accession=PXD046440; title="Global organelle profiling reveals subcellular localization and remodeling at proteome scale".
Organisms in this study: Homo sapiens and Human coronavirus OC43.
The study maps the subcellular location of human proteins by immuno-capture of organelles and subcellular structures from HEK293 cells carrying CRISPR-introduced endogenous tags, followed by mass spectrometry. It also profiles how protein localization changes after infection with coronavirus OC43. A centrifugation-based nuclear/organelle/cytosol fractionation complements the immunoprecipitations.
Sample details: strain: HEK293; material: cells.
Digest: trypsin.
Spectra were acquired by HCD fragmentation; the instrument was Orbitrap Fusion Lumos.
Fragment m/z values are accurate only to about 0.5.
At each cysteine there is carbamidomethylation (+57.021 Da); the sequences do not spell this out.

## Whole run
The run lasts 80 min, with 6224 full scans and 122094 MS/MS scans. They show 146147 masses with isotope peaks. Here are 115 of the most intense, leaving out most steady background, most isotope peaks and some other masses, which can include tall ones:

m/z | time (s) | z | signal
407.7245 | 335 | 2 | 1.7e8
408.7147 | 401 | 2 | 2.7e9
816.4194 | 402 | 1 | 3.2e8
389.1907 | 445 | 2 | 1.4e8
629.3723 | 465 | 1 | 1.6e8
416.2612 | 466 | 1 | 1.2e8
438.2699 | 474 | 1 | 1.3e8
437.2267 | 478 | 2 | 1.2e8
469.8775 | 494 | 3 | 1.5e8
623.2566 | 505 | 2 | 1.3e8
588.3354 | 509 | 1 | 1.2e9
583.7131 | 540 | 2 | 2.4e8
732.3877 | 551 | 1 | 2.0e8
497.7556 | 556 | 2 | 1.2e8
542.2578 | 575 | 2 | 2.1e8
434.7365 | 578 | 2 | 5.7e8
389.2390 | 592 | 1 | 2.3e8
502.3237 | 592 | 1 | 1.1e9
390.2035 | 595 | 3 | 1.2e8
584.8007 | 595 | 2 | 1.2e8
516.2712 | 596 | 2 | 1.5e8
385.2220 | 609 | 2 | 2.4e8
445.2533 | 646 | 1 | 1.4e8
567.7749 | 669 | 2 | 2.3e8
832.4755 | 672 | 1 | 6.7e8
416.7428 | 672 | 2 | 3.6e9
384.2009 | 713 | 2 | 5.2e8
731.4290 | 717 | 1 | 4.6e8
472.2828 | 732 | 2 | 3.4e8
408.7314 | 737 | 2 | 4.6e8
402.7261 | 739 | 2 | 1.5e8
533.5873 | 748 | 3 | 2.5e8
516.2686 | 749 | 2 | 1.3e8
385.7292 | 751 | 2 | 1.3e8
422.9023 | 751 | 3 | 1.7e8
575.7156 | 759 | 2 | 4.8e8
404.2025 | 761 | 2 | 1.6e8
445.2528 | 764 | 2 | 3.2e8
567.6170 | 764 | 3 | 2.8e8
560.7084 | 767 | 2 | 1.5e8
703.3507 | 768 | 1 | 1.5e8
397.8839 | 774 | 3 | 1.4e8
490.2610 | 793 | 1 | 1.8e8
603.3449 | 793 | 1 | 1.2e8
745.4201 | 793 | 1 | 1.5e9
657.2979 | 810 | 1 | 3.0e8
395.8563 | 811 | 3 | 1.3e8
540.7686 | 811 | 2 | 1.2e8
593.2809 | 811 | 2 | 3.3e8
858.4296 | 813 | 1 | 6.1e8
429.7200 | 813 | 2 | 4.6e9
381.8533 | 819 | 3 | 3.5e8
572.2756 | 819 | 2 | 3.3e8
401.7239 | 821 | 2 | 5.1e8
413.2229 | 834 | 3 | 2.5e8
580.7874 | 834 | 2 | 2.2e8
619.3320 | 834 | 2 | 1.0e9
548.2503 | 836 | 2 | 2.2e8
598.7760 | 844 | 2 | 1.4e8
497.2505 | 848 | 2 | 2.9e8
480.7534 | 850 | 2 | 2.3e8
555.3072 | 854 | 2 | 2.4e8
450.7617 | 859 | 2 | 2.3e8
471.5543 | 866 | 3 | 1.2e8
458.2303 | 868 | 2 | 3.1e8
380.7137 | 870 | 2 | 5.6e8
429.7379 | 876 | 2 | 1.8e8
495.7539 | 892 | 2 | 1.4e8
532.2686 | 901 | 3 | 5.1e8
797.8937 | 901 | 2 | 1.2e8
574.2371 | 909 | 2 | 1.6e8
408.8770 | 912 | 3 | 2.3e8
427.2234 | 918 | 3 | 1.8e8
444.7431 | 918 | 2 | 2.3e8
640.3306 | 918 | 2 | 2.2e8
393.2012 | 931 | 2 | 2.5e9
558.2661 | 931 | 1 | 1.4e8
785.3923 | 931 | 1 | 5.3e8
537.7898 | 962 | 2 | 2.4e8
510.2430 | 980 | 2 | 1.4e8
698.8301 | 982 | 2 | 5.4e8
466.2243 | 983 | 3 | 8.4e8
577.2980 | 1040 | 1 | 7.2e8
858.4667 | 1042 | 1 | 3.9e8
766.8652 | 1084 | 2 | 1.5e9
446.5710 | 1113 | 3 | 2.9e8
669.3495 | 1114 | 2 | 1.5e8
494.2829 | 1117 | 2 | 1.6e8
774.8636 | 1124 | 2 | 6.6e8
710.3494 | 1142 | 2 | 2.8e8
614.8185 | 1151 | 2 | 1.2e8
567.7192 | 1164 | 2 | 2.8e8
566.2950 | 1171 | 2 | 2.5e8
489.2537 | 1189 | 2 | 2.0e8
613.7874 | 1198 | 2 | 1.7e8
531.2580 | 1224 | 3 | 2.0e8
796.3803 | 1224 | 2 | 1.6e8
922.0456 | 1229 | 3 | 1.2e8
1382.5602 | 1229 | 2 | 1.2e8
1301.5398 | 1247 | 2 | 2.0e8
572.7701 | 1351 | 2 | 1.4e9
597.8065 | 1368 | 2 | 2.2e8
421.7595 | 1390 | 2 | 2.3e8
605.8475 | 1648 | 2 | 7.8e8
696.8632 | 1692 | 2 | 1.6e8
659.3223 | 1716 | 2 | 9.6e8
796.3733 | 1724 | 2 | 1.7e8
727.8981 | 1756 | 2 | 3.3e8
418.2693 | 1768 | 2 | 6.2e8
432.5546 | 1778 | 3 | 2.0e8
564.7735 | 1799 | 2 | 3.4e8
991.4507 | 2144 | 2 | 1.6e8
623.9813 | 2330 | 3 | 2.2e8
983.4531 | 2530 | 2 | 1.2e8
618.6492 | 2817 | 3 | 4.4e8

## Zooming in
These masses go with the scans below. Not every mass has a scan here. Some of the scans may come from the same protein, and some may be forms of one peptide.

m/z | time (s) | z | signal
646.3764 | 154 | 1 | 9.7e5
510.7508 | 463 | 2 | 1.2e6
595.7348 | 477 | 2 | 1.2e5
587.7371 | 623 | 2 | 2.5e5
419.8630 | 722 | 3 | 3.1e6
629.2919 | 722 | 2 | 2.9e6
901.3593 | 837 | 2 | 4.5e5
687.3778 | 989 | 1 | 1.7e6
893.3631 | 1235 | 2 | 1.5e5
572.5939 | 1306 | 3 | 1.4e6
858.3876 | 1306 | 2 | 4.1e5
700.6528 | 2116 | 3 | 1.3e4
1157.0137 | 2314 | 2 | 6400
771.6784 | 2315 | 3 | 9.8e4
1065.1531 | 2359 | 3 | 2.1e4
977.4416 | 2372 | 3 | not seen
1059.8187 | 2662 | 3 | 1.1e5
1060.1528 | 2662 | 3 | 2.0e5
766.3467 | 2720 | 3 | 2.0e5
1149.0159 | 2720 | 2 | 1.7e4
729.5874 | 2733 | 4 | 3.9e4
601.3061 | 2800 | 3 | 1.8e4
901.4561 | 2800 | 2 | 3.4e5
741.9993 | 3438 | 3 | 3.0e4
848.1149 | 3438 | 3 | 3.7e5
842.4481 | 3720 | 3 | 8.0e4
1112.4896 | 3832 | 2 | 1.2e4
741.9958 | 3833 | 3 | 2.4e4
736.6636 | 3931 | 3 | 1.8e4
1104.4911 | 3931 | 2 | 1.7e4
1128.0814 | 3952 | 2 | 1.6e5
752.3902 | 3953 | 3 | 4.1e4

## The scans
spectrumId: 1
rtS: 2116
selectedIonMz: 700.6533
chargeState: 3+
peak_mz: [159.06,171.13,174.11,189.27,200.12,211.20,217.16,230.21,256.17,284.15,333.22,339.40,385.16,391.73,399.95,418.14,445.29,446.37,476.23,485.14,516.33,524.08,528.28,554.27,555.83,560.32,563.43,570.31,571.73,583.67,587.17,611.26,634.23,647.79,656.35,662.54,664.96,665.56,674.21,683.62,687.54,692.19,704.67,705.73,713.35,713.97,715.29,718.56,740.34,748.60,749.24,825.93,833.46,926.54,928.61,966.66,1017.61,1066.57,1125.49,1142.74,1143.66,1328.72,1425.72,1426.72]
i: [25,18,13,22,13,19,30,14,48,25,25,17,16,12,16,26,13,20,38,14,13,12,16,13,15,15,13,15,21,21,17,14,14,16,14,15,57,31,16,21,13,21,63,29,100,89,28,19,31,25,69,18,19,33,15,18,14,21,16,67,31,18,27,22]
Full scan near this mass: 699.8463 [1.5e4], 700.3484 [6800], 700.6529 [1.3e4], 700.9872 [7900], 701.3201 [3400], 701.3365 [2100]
Explained peaks:
  333.22 y3 +GTR
  446.37 y4 +I
  926.54 y8
  528.28 y9²⁺ +E
  1142.74 y10 +S
  571.73 y10²⁺
  1328.72 y11 +W
  664.96 y11²⁺
  1425.72 y12 +P
  713.35 y12²⁺
  476.23 y12³⁺
  749.24 y13²⁺ +A
  217.16 b2 +TD
  418.14 b4 +NS
  159.06 imm(W)
  1143.66 y10+i
  1426.72 y12+i
Likeliest peptide: TDNSWAPWSETNQHIGTR (prob. 0.99)
Protein: Ubiquitin carboxyl-terminal hydrolase 54 (USP54, Q70EL1)

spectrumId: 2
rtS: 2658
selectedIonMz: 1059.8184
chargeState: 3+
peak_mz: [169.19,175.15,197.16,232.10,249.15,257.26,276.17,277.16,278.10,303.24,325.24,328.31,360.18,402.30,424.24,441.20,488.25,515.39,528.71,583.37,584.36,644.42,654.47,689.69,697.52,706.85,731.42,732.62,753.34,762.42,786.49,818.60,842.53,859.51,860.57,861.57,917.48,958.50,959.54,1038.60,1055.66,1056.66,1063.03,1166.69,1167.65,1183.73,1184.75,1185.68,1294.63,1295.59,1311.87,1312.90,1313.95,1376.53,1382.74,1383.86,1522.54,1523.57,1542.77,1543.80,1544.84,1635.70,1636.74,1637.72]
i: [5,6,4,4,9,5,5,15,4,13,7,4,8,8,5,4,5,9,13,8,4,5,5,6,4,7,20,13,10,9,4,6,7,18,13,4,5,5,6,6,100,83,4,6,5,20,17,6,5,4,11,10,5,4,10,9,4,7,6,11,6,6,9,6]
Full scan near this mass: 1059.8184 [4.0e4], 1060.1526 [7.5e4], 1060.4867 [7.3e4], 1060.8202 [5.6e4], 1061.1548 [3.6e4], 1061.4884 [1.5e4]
Explained peaks:
  175.15 y1 +R
  303.24 y2 +Q
  402.30 y3 +V
  515.39 y4 +L
  644.42 y5 +E
  731.42 y6 +S
  859.51 y7 +Q
  958.50 y8 +V
  1055.66 y9 +P
  528.71 y9²⁺
  1183.73 y10 +Q
  1311.87 y11 +Q
  1382.74 y12 +A
  1542.77 y13 +C
  277.16 b2 +FE
  424.24 b3 +F
  786.49 b6 +QPH
  917.48 b7 +M
  654.47 b11²⁺
  1522.54 b13 +SQ
  1635.70 b14 +L
  818.60 b14²⁺
  842.53 y7-NH3
  1038.60 y9-NH3
  1166.69 y10-NH3
  1294.63 y11-NH3
  1376.53 b12-H2O
  249.15 a2
  1056.66 y9+i
  1167.65 y10-NH3+i
  1184.75 y10+i
  1295.59 y11-NH3+i
  1312.90 y11+i
  1383.86 y12+i
Likeliest peptide: FEFQPHMGDM[Oxidation]ASQLCAQQPVQSELVQR (prob. 0.85); else FEFQPHM[Oxidation]GDMASQLCAQQPVQSELVQR (prob. 0.10)
Protein: SLIT-ROBO Rho GTPase-activating protein 2 (SRGAP2, O75044) (or a close relative)

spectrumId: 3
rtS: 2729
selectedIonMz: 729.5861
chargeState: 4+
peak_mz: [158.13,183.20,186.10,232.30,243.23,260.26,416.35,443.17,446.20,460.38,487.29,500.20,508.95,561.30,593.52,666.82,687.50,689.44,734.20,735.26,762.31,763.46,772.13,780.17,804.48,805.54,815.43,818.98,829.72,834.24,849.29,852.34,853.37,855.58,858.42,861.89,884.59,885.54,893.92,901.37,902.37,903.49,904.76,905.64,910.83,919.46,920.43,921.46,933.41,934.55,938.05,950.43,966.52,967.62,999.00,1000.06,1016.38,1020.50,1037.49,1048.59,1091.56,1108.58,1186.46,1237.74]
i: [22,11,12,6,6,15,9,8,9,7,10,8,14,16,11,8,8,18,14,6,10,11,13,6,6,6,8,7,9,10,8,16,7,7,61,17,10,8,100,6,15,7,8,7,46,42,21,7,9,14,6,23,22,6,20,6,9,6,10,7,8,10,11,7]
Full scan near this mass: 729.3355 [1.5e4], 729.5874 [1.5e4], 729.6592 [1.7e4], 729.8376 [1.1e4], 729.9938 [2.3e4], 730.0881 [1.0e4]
Explained peaks:
  260.26 y2 +LK
  416.35 y4 +GV
  487.29 y5 +A
  687.50 y7 +SI
  933.41 y9 +MD
  1048.59 y10 +D
  593.52 y11²⁺ +H
  858.42 y16²⁺
  893.92 y17²⁺ +A
  950.43 y18²⁺ +L
  999.00 y19²⁺ +P
  818.98 y23³⁺
  861.89 y24³⁺ +E
  910.83 y25³⁺ +F
  186.10 b2 +NA
  804.48 b7
  919.46 b8 +D
  460.38 b8²⁺
  1016.38 b9 +P
  508.95 b9²⁺
  834.24 b23³⁺
  243.23 y2-NH3
  763.46 y14-H2O²⁺
  901.37 b8-H2O
  902.37 b8-NH3
  158.13 a2
  934.55 b17²⁺ or y26³⁺
  903.49 b8-NH3+i
  920.43 b8+i
Likeliest peptide: NAFERGEDPLAGDQN[Deamidated]DHDMDSIAGVLK (prob. 0.50); else NAFERGEDPLAGDQ[Deamidated]NDHDMDSIAGVLK (prob. 0.45)
Protein: SLIT-ROBO Rho GTPase-activating protein 2 (SRGAP2, O75044)

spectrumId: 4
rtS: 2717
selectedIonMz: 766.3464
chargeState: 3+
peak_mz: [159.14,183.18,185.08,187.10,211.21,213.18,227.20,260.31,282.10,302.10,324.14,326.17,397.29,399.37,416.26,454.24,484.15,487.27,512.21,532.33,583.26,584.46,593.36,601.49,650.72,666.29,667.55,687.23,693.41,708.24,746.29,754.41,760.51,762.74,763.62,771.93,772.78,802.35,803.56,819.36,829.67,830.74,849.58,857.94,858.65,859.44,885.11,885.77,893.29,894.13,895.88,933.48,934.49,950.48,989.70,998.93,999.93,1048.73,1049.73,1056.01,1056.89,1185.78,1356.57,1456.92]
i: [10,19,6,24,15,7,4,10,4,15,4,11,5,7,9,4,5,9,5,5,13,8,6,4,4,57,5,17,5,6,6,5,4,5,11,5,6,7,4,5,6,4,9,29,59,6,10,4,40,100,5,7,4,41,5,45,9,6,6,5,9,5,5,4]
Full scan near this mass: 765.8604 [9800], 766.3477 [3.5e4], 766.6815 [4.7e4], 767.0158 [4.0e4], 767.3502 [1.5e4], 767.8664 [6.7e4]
Explained peaks:
  260.31 y2 +LK
  416.26 y4 +GV
  487.27 y5 +A
  687.23 y7 +SI
  802.35 y8 +D
  933.48 y9 +M
  593.36 y11²⁺ +HD
  650.72 y12²⁺ +D
  771.93 y14²⁺ +QN
  857.94 y16²⁺ +GD
  893.29 y17²⁺ +A
  998.93 y19²⁺ +PL
  666.29 y19³⁺
  1056.01 y20²⁺ +D
  187.10 b2 +GE
  302.10 b3 +D
  512.21 b5 +PL
  583.26 b6 +A
  159.14 a2
  849.58 b16²⁺ or y16-NH3²⁺
  934.49 y9+i
Likeliest peptide: GEDPLAGDQNDHDMDSIAGVLK (prob. 0.99)
Protein: SLIT-ROBO Rho GTPase-activating protein 2 (SRGAP2, O75044)

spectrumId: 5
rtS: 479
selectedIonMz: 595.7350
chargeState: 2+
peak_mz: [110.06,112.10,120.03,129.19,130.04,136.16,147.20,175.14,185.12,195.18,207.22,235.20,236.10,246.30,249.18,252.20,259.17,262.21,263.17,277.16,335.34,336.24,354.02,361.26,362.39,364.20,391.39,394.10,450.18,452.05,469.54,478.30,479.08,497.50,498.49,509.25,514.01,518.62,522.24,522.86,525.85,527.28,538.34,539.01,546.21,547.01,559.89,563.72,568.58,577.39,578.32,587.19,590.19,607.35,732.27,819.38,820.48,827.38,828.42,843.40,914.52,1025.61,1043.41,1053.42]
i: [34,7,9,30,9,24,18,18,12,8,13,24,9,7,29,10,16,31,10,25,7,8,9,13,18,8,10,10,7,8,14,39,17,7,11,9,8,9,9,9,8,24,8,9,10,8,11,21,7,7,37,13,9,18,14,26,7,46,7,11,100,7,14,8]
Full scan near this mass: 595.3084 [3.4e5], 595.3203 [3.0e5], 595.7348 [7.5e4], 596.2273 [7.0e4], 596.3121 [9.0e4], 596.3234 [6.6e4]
Explained peaks:
  175.14 y1 +R
  391.39 y3 +SE
  478.30 y4 +S
  607.35 y5 +E
  827.38 y7 +GY
  914.52 y8 +S
  1043.41 y9 +E
  522.24 y9²⁺
  277.16 b2 +M[Oxidation]E
  364.20 b3 +S
  1025.61 y9-H2O
  259.17 b2-H2O
  120.03 a1
  249.18 a2
  336.24 a3
  136.16 imm(Y)
  828.42 y7+i
Likeliest peptide: M[Oxidation]ESGYESSER (prob. 0.99)
Protein: Ubiquitin carboxyl-terminal hydrolase 54 (USP54, Q70EL1)

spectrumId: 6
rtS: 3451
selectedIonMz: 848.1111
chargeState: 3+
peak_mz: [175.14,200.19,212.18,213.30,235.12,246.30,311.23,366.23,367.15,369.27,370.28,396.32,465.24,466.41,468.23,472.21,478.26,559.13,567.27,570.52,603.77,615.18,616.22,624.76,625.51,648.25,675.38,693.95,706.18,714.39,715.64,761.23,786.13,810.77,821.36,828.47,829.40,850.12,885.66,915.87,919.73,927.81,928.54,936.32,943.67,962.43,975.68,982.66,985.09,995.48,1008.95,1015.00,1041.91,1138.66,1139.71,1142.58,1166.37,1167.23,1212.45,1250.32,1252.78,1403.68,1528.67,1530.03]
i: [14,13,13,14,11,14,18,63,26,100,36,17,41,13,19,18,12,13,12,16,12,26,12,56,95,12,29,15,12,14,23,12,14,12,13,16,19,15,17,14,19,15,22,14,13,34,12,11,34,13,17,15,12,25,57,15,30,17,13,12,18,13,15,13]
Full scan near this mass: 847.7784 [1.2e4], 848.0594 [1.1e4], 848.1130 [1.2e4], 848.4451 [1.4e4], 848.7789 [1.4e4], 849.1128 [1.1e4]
Explained peaks:
  175.14 y1 +R
  369.27 y3 +PP
  468.23 y4 +V
  714.39 y6 +VF
  828.47 y7 +N
  1138.66 y10 +PNV
  1252.78 y11 +N
  1528.67 y13 +EM[Oxidation]
  850.12 y15²⁺ +VA
  885.66 y16²⁺ +A
  366.23 b3 +DLH
  465.24 b4 +V
  675.38 b6 +PI
  1142.58 b11
  1403.68 b13 +M[Oxidation]N
  370.28 y3+i
  466.41 b4+i
Likeliest peptide: DLHVPIPAVAEM[Oxidation]NPNVNVFVPPR selected as M+1 (prob. 0.50); else DLHVPIPAVAEM[Oxidation]NPNVN[Deamidated]VFVPPR (prob. 0.20); else DLHVPIPAVAEM[Oxidation]NPN[Deamidated]VNVFVPPR (prob. 0.15)

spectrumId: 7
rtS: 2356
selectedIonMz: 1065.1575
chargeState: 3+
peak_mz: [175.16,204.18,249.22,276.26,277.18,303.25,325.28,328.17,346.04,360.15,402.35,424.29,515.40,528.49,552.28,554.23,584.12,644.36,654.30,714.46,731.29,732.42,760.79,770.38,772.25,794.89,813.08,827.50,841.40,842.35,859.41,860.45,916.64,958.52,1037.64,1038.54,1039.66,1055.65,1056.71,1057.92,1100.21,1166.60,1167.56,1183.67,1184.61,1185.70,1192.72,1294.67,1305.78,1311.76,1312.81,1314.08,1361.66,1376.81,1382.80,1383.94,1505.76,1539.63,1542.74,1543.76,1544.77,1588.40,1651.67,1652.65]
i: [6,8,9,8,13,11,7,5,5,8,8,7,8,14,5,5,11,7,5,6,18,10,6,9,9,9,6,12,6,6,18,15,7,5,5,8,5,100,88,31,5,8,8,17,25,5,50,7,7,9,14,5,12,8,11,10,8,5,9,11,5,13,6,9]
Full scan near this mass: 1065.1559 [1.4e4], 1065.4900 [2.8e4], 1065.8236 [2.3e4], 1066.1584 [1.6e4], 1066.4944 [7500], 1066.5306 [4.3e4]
Against scan 2, this peptide measures about 16.02 Da heavier. Recurring here: scan 2's y7, y8, y9, y9²⁺, y10, y11, y12 and y13. Shifted by that mass: that scan's b14 to 1651.67.
Explained peaks:
  175.16 y1 +R
  303.25 y2 +Q
  402.35 y3 +V
  515.40 y4 +L
  644.36 y5 +E
  859.41 y7 +QS
  958.52 y8 +V
  1055.65 y9 +P
  528.49 y9²⁺
  1183.67 y10 +Q
  1311.76 y11 +Q
  1382.80 y12 +A
  1542.74 y13 +C
  772.25 y13²⁺
  277.18 b2 +FE
  424.29 b3 +F
  552.28 b4 +Q
  325.28 b5²⁺ +P
  1651.67 b14
  714.46 y6-NH3
  1037.64 y9-H2O
  1038.54 y9-NH3
  1166.60 y10-NH3
  1294.67 y11-NH3
  1312.81 y23-H2O²⁺
  1376.81 y24-H2O²⁺
  760.79 b13-H2O²⁺
  249.22 a2
  1039.66 y9-NH3+i
  1383.94 y12+i
Likeliest peptide: FEFQPHM[Oxidation]GDM[Oxidation]ASQLCAQQPVQSELVQR (prob. 0.99)
Protein: SLIT-ROBO Rho GTPase-activating protein 2 (SRGAP2, O75044) (or a close relative)

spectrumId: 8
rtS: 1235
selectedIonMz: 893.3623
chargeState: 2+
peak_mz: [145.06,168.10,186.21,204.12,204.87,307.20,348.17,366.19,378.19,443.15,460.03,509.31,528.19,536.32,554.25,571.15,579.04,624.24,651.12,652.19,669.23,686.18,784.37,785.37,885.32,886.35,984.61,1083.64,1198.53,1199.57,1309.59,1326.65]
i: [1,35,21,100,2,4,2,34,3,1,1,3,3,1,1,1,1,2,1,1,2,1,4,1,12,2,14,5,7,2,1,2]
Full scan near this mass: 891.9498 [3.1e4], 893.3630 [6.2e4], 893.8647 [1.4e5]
Explained peaks:
  307.20 y2 +CK
  378.19 y3 +A
  509.31 y4 +M
  624.24 y5 +D
  885.32 y7 +TC
  1083.64 y9 +VV
  1198.53 y10 +D
  1326.65 y11 +Q
  145.06 b2 +GS
  204.12 a3
  984.61 y8 or b10-H2O
  886.35 y7+i
  1199.57 y10+i
Likeliest peptide: GSSNNQDVVTCDMACK (prob. 0.99)
Protein: Transmembrane protein 214 (TMEM214, Q6NUQ4)

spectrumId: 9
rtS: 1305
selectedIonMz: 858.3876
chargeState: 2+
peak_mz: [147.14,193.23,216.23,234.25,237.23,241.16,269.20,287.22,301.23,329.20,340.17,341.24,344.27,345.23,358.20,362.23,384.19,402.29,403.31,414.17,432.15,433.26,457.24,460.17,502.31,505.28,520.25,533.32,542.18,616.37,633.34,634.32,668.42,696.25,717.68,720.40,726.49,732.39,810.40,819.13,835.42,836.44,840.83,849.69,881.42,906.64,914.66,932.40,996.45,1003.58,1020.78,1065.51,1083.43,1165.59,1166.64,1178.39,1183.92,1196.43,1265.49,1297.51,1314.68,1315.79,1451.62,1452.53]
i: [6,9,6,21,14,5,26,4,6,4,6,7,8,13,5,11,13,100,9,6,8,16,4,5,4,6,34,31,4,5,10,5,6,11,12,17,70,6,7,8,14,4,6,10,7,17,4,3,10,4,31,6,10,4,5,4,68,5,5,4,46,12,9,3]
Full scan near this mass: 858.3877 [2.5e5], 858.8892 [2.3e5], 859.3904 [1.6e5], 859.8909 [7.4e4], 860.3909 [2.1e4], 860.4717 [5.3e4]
Explained peaks:
  147.14 y1 +K
  234.25 y2 +S
  362.23 y3 +Q
  433.26 y4 +A
  520.25 y5 +S
  633.34 y6 +I
  720.40 y7 +S
  835.42 y8 +D
  906.64 y9 +A
  1020.78 y10 +N
  1183.92 y11 +Y
  1314.68 y12 +M
  1451.62 y13 +H
  726.49 y13²⁺
  402.29 b3 +TYH
  533.32 b4 +M
  696.25 b5 +Y
  810.40 b6 +N
  881.42 b7 +A
  996.45 b8 +D
  1083.43 b9 +S
  1196.43 b10 +I
  216.23 y2-H2O
  344.27 y3-H2O
  345.23 y3-NH3
  502.31 y5-H2O
  616.37 y6-NH3
  1003.58 y10-NH3
  1165.59 y11-H2O
  1166.64 y11-NH3
  1297.51 y12-NH3
  384.19 b3-H2O
  1065.51 b9-H2O
  1178.39 b10-H2O
  1265.49 b11-H2O
  237.23 a2
  505.28 a4
  668.42 a5
  849.69 p-H2O²⁺
  403.31 b3+i
  634.32 y6+i
  836.44 y8+i
  1315.79 y12+i
  1452.53 y13+i
Likeliest peptide: TYHMYNADSISAQSK (prob. 0.99)
Protein: SLIT-ROBO Rho GTPase-activating protein 2 (SRGAP2, O75044) (or a close relative)

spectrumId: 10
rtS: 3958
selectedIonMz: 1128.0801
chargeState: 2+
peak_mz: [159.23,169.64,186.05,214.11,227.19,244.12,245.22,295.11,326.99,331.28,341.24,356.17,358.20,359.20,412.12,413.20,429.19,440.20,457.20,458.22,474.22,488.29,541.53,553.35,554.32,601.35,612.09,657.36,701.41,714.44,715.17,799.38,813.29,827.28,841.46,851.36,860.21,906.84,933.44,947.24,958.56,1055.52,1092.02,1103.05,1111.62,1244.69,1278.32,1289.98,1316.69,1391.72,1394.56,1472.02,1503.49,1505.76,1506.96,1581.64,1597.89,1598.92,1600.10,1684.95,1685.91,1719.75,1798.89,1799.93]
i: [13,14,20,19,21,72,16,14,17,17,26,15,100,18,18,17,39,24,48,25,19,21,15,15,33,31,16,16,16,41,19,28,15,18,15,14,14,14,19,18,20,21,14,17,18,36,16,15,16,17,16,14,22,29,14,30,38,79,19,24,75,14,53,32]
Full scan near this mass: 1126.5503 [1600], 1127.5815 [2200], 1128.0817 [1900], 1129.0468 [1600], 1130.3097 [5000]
Explained peaks:
  488.29 y4
  601.35 y5 +L
  714.44 y6 +L
  1598.92 y13
  1685.91 y14 +S
  1798.89 y15 +L
  244.12 b2 +DQ
  358.20 b3 +N
  457.20 b4 +V
  657.36 b6 +LS
  356.17 y3-H2O
  1111.62 y9-NH3
  227.19 b2-NH3
  341.24 b3-NH3
  440.20 b4-NH3
  553.35 b5-NH3
  429.19 a4
  159.23 imm(W)
  359.20 b3+i
  1600.10 y13+i
  1799.93 y15+i
Likeliest peptide: DQNVLSPVNCWN[Deamidated]LLLNQVK (prob. 0.50); else DQNVLSPVN[Deamidated]CWNLLLNQVK (prob. 0.35); else DQNVLSPVNCWNLLLNQVK selected as M+1 (prob. 0.05)
Protein: SLIT-ROBO Rho GTPase-activating protein 2 (SRGAP2, O75044) (or a close relative)

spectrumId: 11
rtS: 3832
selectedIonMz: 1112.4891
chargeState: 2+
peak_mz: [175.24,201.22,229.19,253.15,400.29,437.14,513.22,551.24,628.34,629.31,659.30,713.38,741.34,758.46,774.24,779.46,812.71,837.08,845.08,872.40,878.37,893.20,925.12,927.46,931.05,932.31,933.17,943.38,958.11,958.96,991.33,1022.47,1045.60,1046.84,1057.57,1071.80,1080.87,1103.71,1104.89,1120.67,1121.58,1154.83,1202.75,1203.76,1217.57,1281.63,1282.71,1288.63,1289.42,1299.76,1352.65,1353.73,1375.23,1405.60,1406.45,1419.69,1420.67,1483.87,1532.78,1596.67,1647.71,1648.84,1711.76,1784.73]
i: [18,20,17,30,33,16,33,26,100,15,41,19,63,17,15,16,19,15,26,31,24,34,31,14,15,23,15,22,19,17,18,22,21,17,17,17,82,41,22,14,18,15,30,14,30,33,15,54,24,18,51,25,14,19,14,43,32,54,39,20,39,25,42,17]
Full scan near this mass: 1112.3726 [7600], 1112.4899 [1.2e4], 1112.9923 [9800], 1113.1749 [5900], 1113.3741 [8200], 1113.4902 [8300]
Explained peaks:
  175.24 y1 +R
  659.30 y5
  774.24 y6 +D
  1022.47 y8 +TM[Oxidation]
  1121.58 y9 +V
  1281.63 y10 +C
  1352.65 y11 +A
  1483.87 y12 +M
  1596.67 y13 +L
  1711.76 y14 +D
  925.12 y15²⁺ +H
  229.19 b2 +DI
  513.22 b4 +FH
  628.34 b5 +D
  741.34 b6 +L
  872.40 b7 +M
  943.38 b8 +A
  1202.75 b10 +CV
  201.22 a2
  713.38 a6
  1103.71 p-H2O²⁺
  629.31 b5+i
  1203.76 b10+i
  1282.71 y10+i
  1353.73 y11+i
Likeliest peptide: DIFHDLMACVTM[Oxidation]DNLQER (prob. 0.99)
Protein: SLIT-ROBO Rho GTPase-activating protein 2 (SRGAP2, O75044)

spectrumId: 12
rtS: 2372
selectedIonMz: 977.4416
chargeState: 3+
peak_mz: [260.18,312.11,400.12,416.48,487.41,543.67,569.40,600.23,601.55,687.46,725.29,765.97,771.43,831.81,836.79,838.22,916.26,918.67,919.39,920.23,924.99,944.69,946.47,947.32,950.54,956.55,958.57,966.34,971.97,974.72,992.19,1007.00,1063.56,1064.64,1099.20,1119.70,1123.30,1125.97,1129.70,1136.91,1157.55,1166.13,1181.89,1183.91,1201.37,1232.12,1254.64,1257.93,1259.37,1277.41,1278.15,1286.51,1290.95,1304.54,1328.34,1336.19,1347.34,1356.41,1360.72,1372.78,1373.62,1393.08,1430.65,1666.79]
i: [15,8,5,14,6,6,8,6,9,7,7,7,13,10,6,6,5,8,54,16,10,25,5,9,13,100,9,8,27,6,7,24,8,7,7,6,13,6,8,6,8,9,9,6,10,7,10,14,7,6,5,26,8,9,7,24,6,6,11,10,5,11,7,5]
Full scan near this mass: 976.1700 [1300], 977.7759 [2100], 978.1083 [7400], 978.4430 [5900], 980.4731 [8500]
Relative to scan 4, the neutral mass is about 633.29 Da heavier. Recurring here: that scan's y2, y4, y5 and y7.
Explained peaks:
  260.18 y2 +LK
  416.48 y4 +GV
  487.41 y5 +A
  687.46 y7 +SI
  1201.37 y11
  1430.65 y13 +ND
  919.39 b8
  1129.70 b10 +PL
  1372.78 b13 +AGD
  1166.13 b21²⁺
  1286.51 b24²⁺ +IAG
  1336.19 b25²⁺ +V
  1393.08 b26²⁺ +L
  1119.70 y21-H2O²⁺
  1290.95 y24-H2O²⁺
  924.99 b17-H2O²⁺
  1257.93 b23²⁺ or b12
  920.23 b8+i
  1373.62 b13+i
Likeliest peptide: NAFERGEDPLAGDQNDHDM[Oxidation]DSIAGVLK (prob. 0.99)
Protein: SLIT-ROBO Rho GTPase-activating protein 2 (SRGAP2, O75044)

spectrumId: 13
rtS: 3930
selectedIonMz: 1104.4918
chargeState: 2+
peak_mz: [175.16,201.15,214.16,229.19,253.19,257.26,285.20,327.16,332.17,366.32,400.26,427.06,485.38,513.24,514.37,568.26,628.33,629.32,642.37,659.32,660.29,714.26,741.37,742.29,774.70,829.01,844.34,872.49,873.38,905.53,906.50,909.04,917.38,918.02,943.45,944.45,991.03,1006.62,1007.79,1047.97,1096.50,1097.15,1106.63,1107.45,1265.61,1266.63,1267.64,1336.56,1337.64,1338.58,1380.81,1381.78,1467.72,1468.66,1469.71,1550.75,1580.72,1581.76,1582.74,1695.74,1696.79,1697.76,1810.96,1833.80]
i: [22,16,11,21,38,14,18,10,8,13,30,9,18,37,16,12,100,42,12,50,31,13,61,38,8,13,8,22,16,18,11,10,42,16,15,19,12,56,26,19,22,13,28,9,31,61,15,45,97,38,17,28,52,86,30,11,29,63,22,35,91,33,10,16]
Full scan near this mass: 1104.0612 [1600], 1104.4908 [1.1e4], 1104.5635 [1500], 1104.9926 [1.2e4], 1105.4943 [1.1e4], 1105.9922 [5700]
Relative to scan 11, the neutral mass is about 15.99 Da lighter. Recurring here: that scan's b2, b4, b5, b6, b7, b8, y1 and y5. Shifted by that mass: that scan's y8 to 1006.62, y10 to 1265.61, y11 to 1336.56, y12 to 1467.72, y13 to 1580.72.
Explained peaks:
  175.16 y1 +R
  659.32 y5
  905.53 y7 +MD
  1006.62 y8 +T
  1265.61 y10 +CV
  1336.56 y11 +A
  1467.72 y12 +M
  1580.72 y13 +L
  1695.74 y14 +D
  917.38 y15²⁺ +H
  229.19 b2 +DI
  513.24 b4 +FH
  628.33 b5 +D
  741.37 b6 +L
  872.49 b7 +M
  943.45 b8 +A
  642.37 y5-NH3
  201.15 a2
  844.34 a7
  514.37 b4+i
  629.32 b5+i
  742.29 b6+i
  906.50 y7+i
  1007.79 y8+i
Likeliest peptide: DIFHDLMACVTMDNLQER (prob. 0.99)
Protein: SLIT-ROBO Rho GTPase-activating protein 2 (SRGAP2, O75044)

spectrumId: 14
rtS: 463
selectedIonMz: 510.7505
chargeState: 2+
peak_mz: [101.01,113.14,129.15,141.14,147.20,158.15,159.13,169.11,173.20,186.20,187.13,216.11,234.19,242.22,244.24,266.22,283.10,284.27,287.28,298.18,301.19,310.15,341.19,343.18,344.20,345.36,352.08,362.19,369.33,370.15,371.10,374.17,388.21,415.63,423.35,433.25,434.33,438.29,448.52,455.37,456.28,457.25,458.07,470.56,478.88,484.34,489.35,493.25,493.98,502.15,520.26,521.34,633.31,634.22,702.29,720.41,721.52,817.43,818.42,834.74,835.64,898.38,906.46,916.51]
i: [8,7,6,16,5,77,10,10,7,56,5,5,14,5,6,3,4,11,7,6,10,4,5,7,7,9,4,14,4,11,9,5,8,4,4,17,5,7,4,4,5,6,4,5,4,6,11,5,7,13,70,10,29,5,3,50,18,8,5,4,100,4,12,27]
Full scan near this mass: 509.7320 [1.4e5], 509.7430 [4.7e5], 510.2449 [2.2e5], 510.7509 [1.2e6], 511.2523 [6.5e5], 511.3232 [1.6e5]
Compared with scan 9, the neutral mass is about 695.27 Da lighter. Shared peaks include that scan's y2, y3, y4, y5, y6, y7, y8 and y9. Shifted by that mass: scan 9's b7 to 186.20 (b2 here), b8 to 301.19 (b3 here), b9 to 388.21 (b4 here).
Explained peaks:
  147.20 y1 +K
  234.19 y2 +S
  362.19 y3 +Q
  433.25 y4 +A
  520.26 y5 +S
  633.31 y6 +I
  720.41 y7 +S
  835.64 y8 +D
  906.46 y9 +A
  186.20 b2 +NA
  301.19 b3 +D
  388.21 b4 +S
  129.15 y1-H2O
  216.11 y2-H2O
  344.20 y3-H2O
  817.43 y8-H2O
  169.11 b2-NH3
  283.10 b3-H2O
  370.15 b4-H2O
  158.15 a2
  434.33 y4+i
  521.34 y5+i
  634.22 y6+i
  721.52 y7+i
Likeliest peptide: NADSISAQSK (prob. 0.99)
Protein: SLIT-ROBO Rho GTPase-activating protein 2 (SRGAP2, O75044) (or a close relative)

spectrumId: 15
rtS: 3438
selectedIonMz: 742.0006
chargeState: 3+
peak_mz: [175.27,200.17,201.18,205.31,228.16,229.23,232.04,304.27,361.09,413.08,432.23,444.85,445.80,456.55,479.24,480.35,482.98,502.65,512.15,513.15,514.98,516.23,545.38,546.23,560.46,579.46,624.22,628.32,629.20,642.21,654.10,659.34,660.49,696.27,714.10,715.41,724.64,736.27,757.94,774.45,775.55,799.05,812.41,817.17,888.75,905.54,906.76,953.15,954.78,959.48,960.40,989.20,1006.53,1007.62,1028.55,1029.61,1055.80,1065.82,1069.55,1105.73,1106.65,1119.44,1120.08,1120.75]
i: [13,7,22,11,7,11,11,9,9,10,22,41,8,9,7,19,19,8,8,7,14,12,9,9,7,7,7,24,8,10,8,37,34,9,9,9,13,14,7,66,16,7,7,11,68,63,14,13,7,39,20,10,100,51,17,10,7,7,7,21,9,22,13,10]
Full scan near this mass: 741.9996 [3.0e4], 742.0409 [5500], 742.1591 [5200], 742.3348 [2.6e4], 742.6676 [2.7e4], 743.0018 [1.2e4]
The same neutral mass as scan 11, in a different charge state, but 7 min earlier. A modification may sit on another residue here, which would move the fragments between the two sites. The peaks in common include scan 11's b2, b5, y1, y5 and y6.
Explained peaks:
  175.27 y1 +R
  304.27 y2 +E
  432.23 y3 +Q
  545.38 y4 +L
  659.34 y5 +N
  774.45 y6 +D
  905.54 y7 +M
  1006.53 y8 +T
  1105.73 y9 +V
  799.05 y13²⁺
  229.23 b2 +DI
  628.32 b5 +FHD
  444.85 b7²⁺ +LM[Oxidation]
  959.48 b8 +A
  480.35 b8²⁺
  1119.44 b9 +C
  560.46 b9²⁺
  201.18 a2
  736.27 p-H2O³⁺
  629.20 b5+i
  775.55 y6+i
  960.40 b8+i
  1007.62 y8+i
  1106.65 y9+i
Likeliest peptide: DIFHDLM[Oxidation]ACVTMDNLQER (prob. 0.99)
Protein: SLIT-ROBO Rho GTPase-activating protein 2 (SRGAP2, O75044)

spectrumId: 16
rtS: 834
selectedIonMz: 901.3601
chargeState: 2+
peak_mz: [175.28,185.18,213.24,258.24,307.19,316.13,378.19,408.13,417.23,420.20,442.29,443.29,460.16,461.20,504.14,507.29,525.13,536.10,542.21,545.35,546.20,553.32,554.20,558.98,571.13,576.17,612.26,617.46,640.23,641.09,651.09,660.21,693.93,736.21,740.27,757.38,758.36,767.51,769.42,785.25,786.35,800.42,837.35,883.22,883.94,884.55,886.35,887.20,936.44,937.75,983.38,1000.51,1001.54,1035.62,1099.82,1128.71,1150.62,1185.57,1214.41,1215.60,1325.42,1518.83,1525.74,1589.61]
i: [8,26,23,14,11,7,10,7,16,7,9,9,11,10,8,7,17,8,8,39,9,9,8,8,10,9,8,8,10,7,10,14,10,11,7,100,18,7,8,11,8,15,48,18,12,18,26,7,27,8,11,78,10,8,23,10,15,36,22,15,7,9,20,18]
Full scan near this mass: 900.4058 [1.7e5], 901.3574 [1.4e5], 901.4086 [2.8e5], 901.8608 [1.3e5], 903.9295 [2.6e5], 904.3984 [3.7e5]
Compared with scan 8, this peptide measures about 16.00 Da heavier. Shared peaks include that scan's y2 and y3. Shifted by that mass: that scan's y4 to 525.13, y5 to 640.23, y10 to 1214.41.
Explained peaks:
  307.19 y2 +CK
  378.19 y3 +A
  525.13 y4 +M[Oxidation]
  640.23 y5 +D
  800.42 y6 +C
  1000.51 y8 +VT
  1214.41 y10 +DV
  460.16 b5
  507.29 y4-H2O
  983.38 y8-NH3
  442.29 b5-H2O
  571.13 b6-NH3
  884.55 b9-NH3
  1001.54 y8+i
  1215.60 y10+i
Likeliest peptide: GSSNNQDVVTCDM[Oxidation]ACK (prob. 0.99)
Protein: Transmembrane protein 214 (TMEM214, Q6NUQ4)

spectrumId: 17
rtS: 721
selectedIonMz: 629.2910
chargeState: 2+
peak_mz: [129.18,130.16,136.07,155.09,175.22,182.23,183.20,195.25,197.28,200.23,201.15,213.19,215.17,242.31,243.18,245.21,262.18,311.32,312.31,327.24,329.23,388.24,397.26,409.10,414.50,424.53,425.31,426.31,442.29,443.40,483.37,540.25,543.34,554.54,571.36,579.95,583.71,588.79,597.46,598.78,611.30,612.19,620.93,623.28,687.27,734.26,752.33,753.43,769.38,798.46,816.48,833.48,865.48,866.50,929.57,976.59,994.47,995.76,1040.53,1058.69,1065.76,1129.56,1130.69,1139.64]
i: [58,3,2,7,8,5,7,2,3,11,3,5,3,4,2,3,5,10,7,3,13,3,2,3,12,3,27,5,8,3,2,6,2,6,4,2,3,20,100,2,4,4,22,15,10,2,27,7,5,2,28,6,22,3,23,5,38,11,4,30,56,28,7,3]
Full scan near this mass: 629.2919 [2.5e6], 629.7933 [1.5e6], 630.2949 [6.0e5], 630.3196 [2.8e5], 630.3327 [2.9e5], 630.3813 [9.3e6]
Explained peaks:
  175.22 y1 +R
  262.18 y2 +S
  540.25 y4 +DY
  687.27 y5 +M[Oxidation]
  929.57 y7 +IE
  1058.69 y8 +E
  1129.56 y9 +A
  200.23 b2 +KA
  329.23 b3 +E
  442.29 b4 +I
  571.36 b5 +E
  833.48 b7 +M[Oxidation]D
  245.21 y2-NH3
  798.46 y6-H2O
  1040.53 y8-H2O
  182.23 b2-H2O
  183.20 b2-NH3
  311.32 b3-H2O
  414.50 a4
  425.31 y3 or b4-NH3
  816.48 y6 or b7-NH3
  136.07 imm(Y)
  443.40 b4+i
  1130.69 y9+i
Likeliest peptide: KAEIEM[Oxidation]DYSR (prob. 0.99)
Protein: SLIT-ROBO Rho GTPase-activating protein 2 (SRGAP2, O75044) (or a close relative)

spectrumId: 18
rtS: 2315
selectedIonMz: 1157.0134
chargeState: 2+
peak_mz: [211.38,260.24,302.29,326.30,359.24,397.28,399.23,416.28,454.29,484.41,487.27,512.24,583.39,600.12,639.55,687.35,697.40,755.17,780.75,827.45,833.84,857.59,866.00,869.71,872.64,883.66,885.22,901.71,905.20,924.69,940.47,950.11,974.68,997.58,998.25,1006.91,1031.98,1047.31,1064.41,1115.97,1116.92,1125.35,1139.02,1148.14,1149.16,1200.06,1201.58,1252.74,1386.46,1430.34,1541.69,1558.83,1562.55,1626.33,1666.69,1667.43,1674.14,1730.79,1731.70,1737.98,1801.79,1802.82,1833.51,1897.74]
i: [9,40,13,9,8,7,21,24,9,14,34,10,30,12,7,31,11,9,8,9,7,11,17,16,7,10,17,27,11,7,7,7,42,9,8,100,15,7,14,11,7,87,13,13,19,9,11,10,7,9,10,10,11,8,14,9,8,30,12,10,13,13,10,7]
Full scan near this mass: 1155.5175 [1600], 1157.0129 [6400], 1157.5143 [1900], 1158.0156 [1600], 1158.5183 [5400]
Relative to scan 4, the neutral mass is about 15.99 Da heavier. Shared peaks include scan 4's b3, b5, b6, y2, y4, y5 and y7. Shifted by that mass, divided by the ion's charge: scan 4's y16²⁺ to 866.00, y17²⁺ to 901.71, y19²⁺ to 1006.91.
Explained peaks:
  260.24 y2 +LK
  359.24 y3 +V
  416.28 y4 +G
  487.27 y5 +A
  687.35 y7 +SI
  1064.41 y10 +DM[Oxidation]D
  1201.58 y11 +H
  1558.83 y14 +QND
  1730.79 y16 +GD
  866.00 y16²⁺
  1801.79 y17 +A
  901.71 y17²⁺
  1006.91 y19²⁺ +PL
  302.29 b3 +GED
  399.23 b4 +P
  512.24 b5 +L
  583.39 b6 +A
  755.17 b8 +GD
  1897.74 b18
  1047.31 y10-NH3
  1541.69 y14-NH3
  940.47 b18-H2O²⁺
  997.58 b10 or y19-H2O²⁺
  1148.14 p-H2O²⁺
  1731.70 y16+i
  1802.82 y17+i
Likeliest peptide: GEDPLAGDQNDHDM[Oxidation]DSIAGVLK (prob. 0.99)
Protein: SLIT-ROBO Rho GTPase-activating protein 2 (SRGAP2, O75044)

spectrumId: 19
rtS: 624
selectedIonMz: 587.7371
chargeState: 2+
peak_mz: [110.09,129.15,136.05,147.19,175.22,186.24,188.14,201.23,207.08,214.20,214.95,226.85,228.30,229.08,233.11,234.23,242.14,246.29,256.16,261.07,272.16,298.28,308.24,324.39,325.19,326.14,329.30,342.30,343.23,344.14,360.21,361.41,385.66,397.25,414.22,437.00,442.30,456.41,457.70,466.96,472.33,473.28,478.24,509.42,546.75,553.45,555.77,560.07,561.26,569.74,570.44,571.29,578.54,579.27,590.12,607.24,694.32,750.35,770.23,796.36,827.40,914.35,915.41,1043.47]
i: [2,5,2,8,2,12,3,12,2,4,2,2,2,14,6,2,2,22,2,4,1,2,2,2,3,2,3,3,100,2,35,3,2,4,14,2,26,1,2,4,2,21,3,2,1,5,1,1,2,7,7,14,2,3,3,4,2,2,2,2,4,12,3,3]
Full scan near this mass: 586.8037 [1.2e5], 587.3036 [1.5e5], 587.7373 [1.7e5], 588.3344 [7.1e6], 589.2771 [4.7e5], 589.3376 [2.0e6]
Relative to scan 5, the neutral mass is about 16.00 Da lighter. Shared peaks include scan 5's y1, y4, y5, y7, y8 and y9. Shifted by that mass: that scan's b2 to 261.07.
Explained peaks:
  175.22 y1 +R
  478.24 y4 +SSE
  607.24 y5 +E
  770.23 y6 +Y
  385.66 y6²⁺
  827.40 y7 +G
  414.22 y7²⁺
  914.35 y8 +S
  457.70 y8²⁺
  1043.47 y9 +E
  261.07 b2 +ME
  590.12 y5-NH3
  233.11 a2
  136.05 imm(Y)
  915.41 y8+i
Likeliest peptide: MESGYESSER (prob. 0.90)
Protein: Ubiquitin carboxyl-terminal hydrolase 54 (USP54, Q70EL1)

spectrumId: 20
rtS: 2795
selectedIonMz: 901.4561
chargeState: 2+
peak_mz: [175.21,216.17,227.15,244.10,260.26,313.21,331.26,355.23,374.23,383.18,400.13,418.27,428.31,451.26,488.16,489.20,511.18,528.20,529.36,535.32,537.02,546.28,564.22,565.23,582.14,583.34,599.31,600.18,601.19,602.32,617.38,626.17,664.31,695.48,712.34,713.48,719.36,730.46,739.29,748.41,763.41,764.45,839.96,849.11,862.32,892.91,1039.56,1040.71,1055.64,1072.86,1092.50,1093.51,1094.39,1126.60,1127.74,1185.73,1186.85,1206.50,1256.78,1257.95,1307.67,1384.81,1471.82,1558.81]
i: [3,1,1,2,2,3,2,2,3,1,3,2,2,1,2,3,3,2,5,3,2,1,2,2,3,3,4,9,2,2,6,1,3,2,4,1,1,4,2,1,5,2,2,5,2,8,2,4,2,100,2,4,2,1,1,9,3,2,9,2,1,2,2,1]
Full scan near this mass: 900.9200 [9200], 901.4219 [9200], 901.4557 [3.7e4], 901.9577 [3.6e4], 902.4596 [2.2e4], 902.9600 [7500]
Explained peaks:
  175.21 y1 +R
  535.32 y4 +SCI
  664.31 y5 +E
  763.41 y6 +V
  1072.86 y9 +PLV
  537.02 y9²⁺
  1185.73 y10 +I
  1256.78 y11 +A
  1471.82 y13 +SQ
  244.10 b2 +QD
  331.26 b3 +S
  418.27 b4 +S
  617.38 b6 +QA
  730.46 b7 +I
  1039.56 b10 +PLV
  227.15 b2-NH3
  313.21 b3-H2O
  400.13 b4-H2O
  528.20 b5-H2O
  529.36 b5-NH3
  599.31 b6-H2O
  600.18 b6-NH3
  712.34 b7-H2O
  216.17 a2
  601.19 b6-NH3+i
  764.45 y6+i
  1186.85 y10+i
  1257.95 y11+i
Likeliest peptide: QDSSQAIPLVVESCIR (prob. 0.99)
Protein: SLIT-ROBO Rho GTPase-activating protein 2 (SRGAP2, O75044)

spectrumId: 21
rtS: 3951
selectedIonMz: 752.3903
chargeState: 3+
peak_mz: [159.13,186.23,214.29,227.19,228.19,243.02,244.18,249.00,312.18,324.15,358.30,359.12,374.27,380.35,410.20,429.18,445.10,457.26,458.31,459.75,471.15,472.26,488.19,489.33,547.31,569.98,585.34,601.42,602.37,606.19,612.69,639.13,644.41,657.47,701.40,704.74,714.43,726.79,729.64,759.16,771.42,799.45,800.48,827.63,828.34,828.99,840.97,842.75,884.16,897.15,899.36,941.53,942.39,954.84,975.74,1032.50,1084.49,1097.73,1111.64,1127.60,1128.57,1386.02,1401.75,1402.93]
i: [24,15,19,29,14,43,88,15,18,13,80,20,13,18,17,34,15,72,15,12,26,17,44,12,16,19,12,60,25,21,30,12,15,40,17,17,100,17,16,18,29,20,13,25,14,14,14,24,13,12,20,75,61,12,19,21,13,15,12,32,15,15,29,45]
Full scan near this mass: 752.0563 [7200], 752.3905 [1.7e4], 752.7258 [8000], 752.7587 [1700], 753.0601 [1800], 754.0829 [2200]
Explained peaks:
  374.27 y3 +QVK
  488.19 y4 +N
  601.42 y5 +L
  941.53 y8 +NLL
  644.41 y10²⁺ +CW
  1401.75 y11 +N
  701.40 y11²⁺
  799.45 y13²⁺ +PV
  899.36 y15²⁺ +LS
  244.18 b2 +DQ
  358.30 b3 +N
  457.26 b4 +V
  884.16 b15²⁺
  227.19 b2-NH3
  657.47 b6 or b11²⁺
  714.43 y6 or b12²⁺
  827.63 y7 or b14²⁺
  1127.60 b10 or y9
  159.13 imm(W)
  359.12 b3+i
  458.31 b4+i
  489.33 y4+i
  602.37 y5+i
Likeliest peptide: DQNVLSPVNCWNLLLNQVK selected as M+1 (prob. 0.85)
Protein: SLIT-ROBO Rho GTPase-activating protein 2 (SRGAP2, O75044) (or a close relative)

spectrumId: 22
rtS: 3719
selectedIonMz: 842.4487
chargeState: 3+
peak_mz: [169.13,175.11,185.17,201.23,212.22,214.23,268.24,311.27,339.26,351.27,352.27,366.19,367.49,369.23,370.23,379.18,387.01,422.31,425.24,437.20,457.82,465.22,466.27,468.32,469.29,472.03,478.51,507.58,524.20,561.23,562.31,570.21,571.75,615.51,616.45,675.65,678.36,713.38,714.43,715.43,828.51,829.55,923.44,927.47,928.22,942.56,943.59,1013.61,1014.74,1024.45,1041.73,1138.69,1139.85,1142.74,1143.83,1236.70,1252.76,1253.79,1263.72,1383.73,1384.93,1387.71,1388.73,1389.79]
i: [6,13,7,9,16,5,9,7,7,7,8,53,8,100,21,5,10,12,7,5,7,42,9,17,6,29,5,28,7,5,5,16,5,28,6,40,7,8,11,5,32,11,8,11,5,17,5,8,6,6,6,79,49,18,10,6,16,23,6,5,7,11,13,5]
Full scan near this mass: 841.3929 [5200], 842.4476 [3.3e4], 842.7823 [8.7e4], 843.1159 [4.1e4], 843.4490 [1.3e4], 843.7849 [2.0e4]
Explained peaks:
  175.11 y1 +R
  369.23 y3 +PP
  185.17 y3²⁺
  468.32 y4 +V
  615.51 y5 +F
  714.43 y6 +V
  828.51 y7 +N
  927.47 y8 +V
  1041.73 y9 +N
  1138.69 y10 +P
  1252.76 y11 +N
  1383.73 y12 +M
  366.19 b3 +DLH
  465.22 b4 +V
  387.01 b7²⁺ +PIP
  422.31 b8²⁺ +A
  942.56 b9 +V
  472.03 b9²⁺
  1013.61 b10 +A
  507.58 b10²⁺
  1142.74 b11 +E
  571.75 b11²⁺
  1387.71 b13 +MN
  351.27 y3-H2O
  352.27 y3-NH3
  201.23 a2
  370.23 y3+i
  466.27 b4+i
  469.29 y4+i
  616.45 y5+i
  715.43 y6+i
  829.55 y7+i
  943.59 b9+i
  1014.74 b10+i
  1139.85 y10+i
  1143.83 b11+i
Likeliest peptide: DLHVPIPAVAEMNPNVNVFVPPR (prob. 0.99)

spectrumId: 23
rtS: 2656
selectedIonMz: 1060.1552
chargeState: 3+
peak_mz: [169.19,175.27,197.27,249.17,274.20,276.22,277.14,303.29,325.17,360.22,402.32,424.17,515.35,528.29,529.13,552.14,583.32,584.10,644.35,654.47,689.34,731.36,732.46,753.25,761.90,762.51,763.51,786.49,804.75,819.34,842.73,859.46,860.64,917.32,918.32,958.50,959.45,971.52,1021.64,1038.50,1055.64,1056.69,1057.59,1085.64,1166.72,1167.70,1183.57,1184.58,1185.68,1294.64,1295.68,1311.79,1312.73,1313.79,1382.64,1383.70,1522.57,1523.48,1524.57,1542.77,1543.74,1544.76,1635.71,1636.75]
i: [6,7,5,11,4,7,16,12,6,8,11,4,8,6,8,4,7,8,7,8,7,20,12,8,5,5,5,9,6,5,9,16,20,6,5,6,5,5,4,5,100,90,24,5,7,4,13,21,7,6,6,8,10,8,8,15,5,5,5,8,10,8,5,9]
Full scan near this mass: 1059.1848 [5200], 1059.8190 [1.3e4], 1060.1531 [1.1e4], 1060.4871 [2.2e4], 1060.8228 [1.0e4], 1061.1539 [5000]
Explained peaks:
  175.27 y1 +R
  303.29 y2 +Q
  402.32 y3 +V
  515.35 y4 +L
  644.35 y5 +E
  731.36 y6 +S
  859.46 y7 +Q
  958.50 y8 +V
  1055.64 y9 +P
  528.29 y9²⁺
  1183.57 y10 +Q
  1311.79 y11 +Q
  1382.64 y12 +A
  1542.77 y13 +C
  971.52 y17²⁺
  277.14 b2 +FE
  424.17 b3 +F
  552.14 b4 +Q
  786.49 b6 +PH
  917.32 b7 +M
  654.47 b11²⁺
  1522.57 b13 +SQ
  761.90 b13²⁺
  1635.71 b14 +L
  1038.50 y9-NH3
  1166.72 y10-NH3
  1294.64 y11-NH3
  249.17 a2
  732.46 y6+i
  1167.70 y10-NH3+i
  1295.68 y11-NH3+i
  1523.48 b13+i
  1543.74 y13+i
Likeliest peptide: FEFQPHMGDM[Oxidation]ASQLCAQQPVQSELVQR selected as M+1 (prob. 0.75); else FEFQPHMGDM[Oxidation]ASQLCAQQ[Deamidated]PVQSELVQR (prob. 0.10)
Protein: SLIT-ROBO Rho GTPase-activating protein 2 (SRGAP2, O75044) (or a close relative)

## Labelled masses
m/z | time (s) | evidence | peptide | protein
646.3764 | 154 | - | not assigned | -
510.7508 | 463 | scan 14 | NADSISAQSK | SRGAP2 (or a close relative)
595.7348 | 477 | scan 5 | M[Oxidation]ESGYESSER | USP54
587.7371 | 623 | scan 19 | MESGYESSER | USP54
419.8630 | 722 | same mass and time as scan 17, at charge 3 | KAEIEM[Oxidation]DYSR | SRGAP2 (or a close relative)
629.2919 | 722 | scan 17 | KAEIEM[Oxidation]DYSR | SRGAP2 (or a close relative)
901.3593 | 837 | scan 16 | GSSNNQDVVTCDM[Oxidation]ACK | TMEM214
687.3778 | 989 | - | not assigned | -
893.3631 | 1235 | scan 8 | GSSNNQDVVTCDMACK | TMEM214
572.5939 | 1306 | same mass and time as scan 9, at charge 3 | TYHMYNADSISAQSK | SRGAP2 (or a close relative)
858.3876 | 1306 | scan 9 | TYHMYNADSISAQSK | SRGAP2 (or a close relative)
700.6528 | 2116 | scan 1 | TDNSWAPWSETNQHIGTR | USP54
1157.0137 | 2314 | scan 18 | GEDPLAGDQNDHDM[Oxidation]DSIAGVLK | SRGAP2
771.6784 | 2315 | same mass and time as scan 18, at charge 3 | GEDPLAGDQNDHDM[Oxidation]DSIAGVLK | SRGAP2
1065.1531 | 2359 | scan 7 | FEFQPHM[Oxidation]GDM[Oxidation]ASQLCAQQPVQSELVQR | SRGAP2 (or a close relative)
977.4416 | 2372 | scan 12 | NAFERGEDPLAGDQNDHDM[Oxidation]DSIAGVLK | SRGAP2
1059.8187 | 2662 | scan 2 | FEFQPHMGDM[Oxidation]ASQLCAQQPVQSELVQR (site uncertain) | SRGAP2 (or a close relative)
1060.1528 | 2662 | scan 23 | FEFQPHMGDM[Oxidation]ASQLCAQQPVQSELVQR selected as M+1 (modification uncertain) | SRGAP2 (or a close relative)
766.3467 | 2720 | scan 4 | GEDPLAGDQNDHDMDSIAGVLK | SRGAP2
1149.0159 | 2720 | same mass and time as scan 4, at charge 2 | GEDPLAGDQNDHDMDSIAGVLK | SRGAP2
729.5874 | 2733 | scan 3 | NAFERGEDPLAGDQN[Deamidated]DHDMDSIAGVLK (site uncertain) | SRGAP2
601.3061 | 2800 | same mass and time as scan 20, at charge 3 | QDSSQAIPLVVESCIR | SRGAP2
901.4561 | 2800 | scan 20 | QDSSQAIPLVVESCIR | SRGAP2
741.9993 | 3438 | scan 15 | DIFHDLM[Oxidation]ACVTMDNLQER | SRGAP2
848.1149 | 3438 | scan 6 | DLHVPIPAVAEM[Oxidation]NPNVNVFVPPR selected as M+1 (modification uncertain) | -
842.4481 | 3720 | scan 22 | DLHVPIPAVAEMNPNVNVFVPPR | -
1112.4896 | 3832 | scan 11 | DIFHDLMACVTM[Oxidation]DNLQER | SRGAP2
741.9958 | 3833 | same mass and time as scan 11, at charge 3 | DIFHDLMACVTM[Oxidation]DNLQER | SRGAP2
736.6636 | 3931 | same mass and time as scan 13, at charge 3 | DIFHDLMACVTMDNLQER | SRGAP2
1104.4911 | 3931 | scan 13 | DIFHDLMACVTMDNLQER | SRGAP2
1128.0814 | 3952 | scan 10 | DQNVLSPVNCWN[Deamidated]LLLNQVK (modification uncertain) | SRGAP2 (or a close relative)
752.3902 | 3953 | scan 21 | DQNVLSPVNCWNLLLNQVK selected as M+1 | SRGAP2 (or a close relative)

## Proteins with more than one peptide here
- Scans 1, 5 and 19: 2 peptides of Ubiquitin carboxyl-terminal hydrolase 54 (USP54, Q70EL1). These scans cover residues 658-667 and 1538-1555 of its 1684 residues.
- Scans 2, 3, 4, 7, 9, 10, 11, 12, 13, 14, 15, 17, 18, 20, 21 and 23: 9 peptides of SLIT-ROBO Rho GTPase-activating protein 2 (SRGAP2, O75044). These scans cover residues 56-65, 89-107, 166-180, 343-369, 498-513, 540-566 and 580-597 of its 1071 residues. 5 of the peptides could also come from a close relative.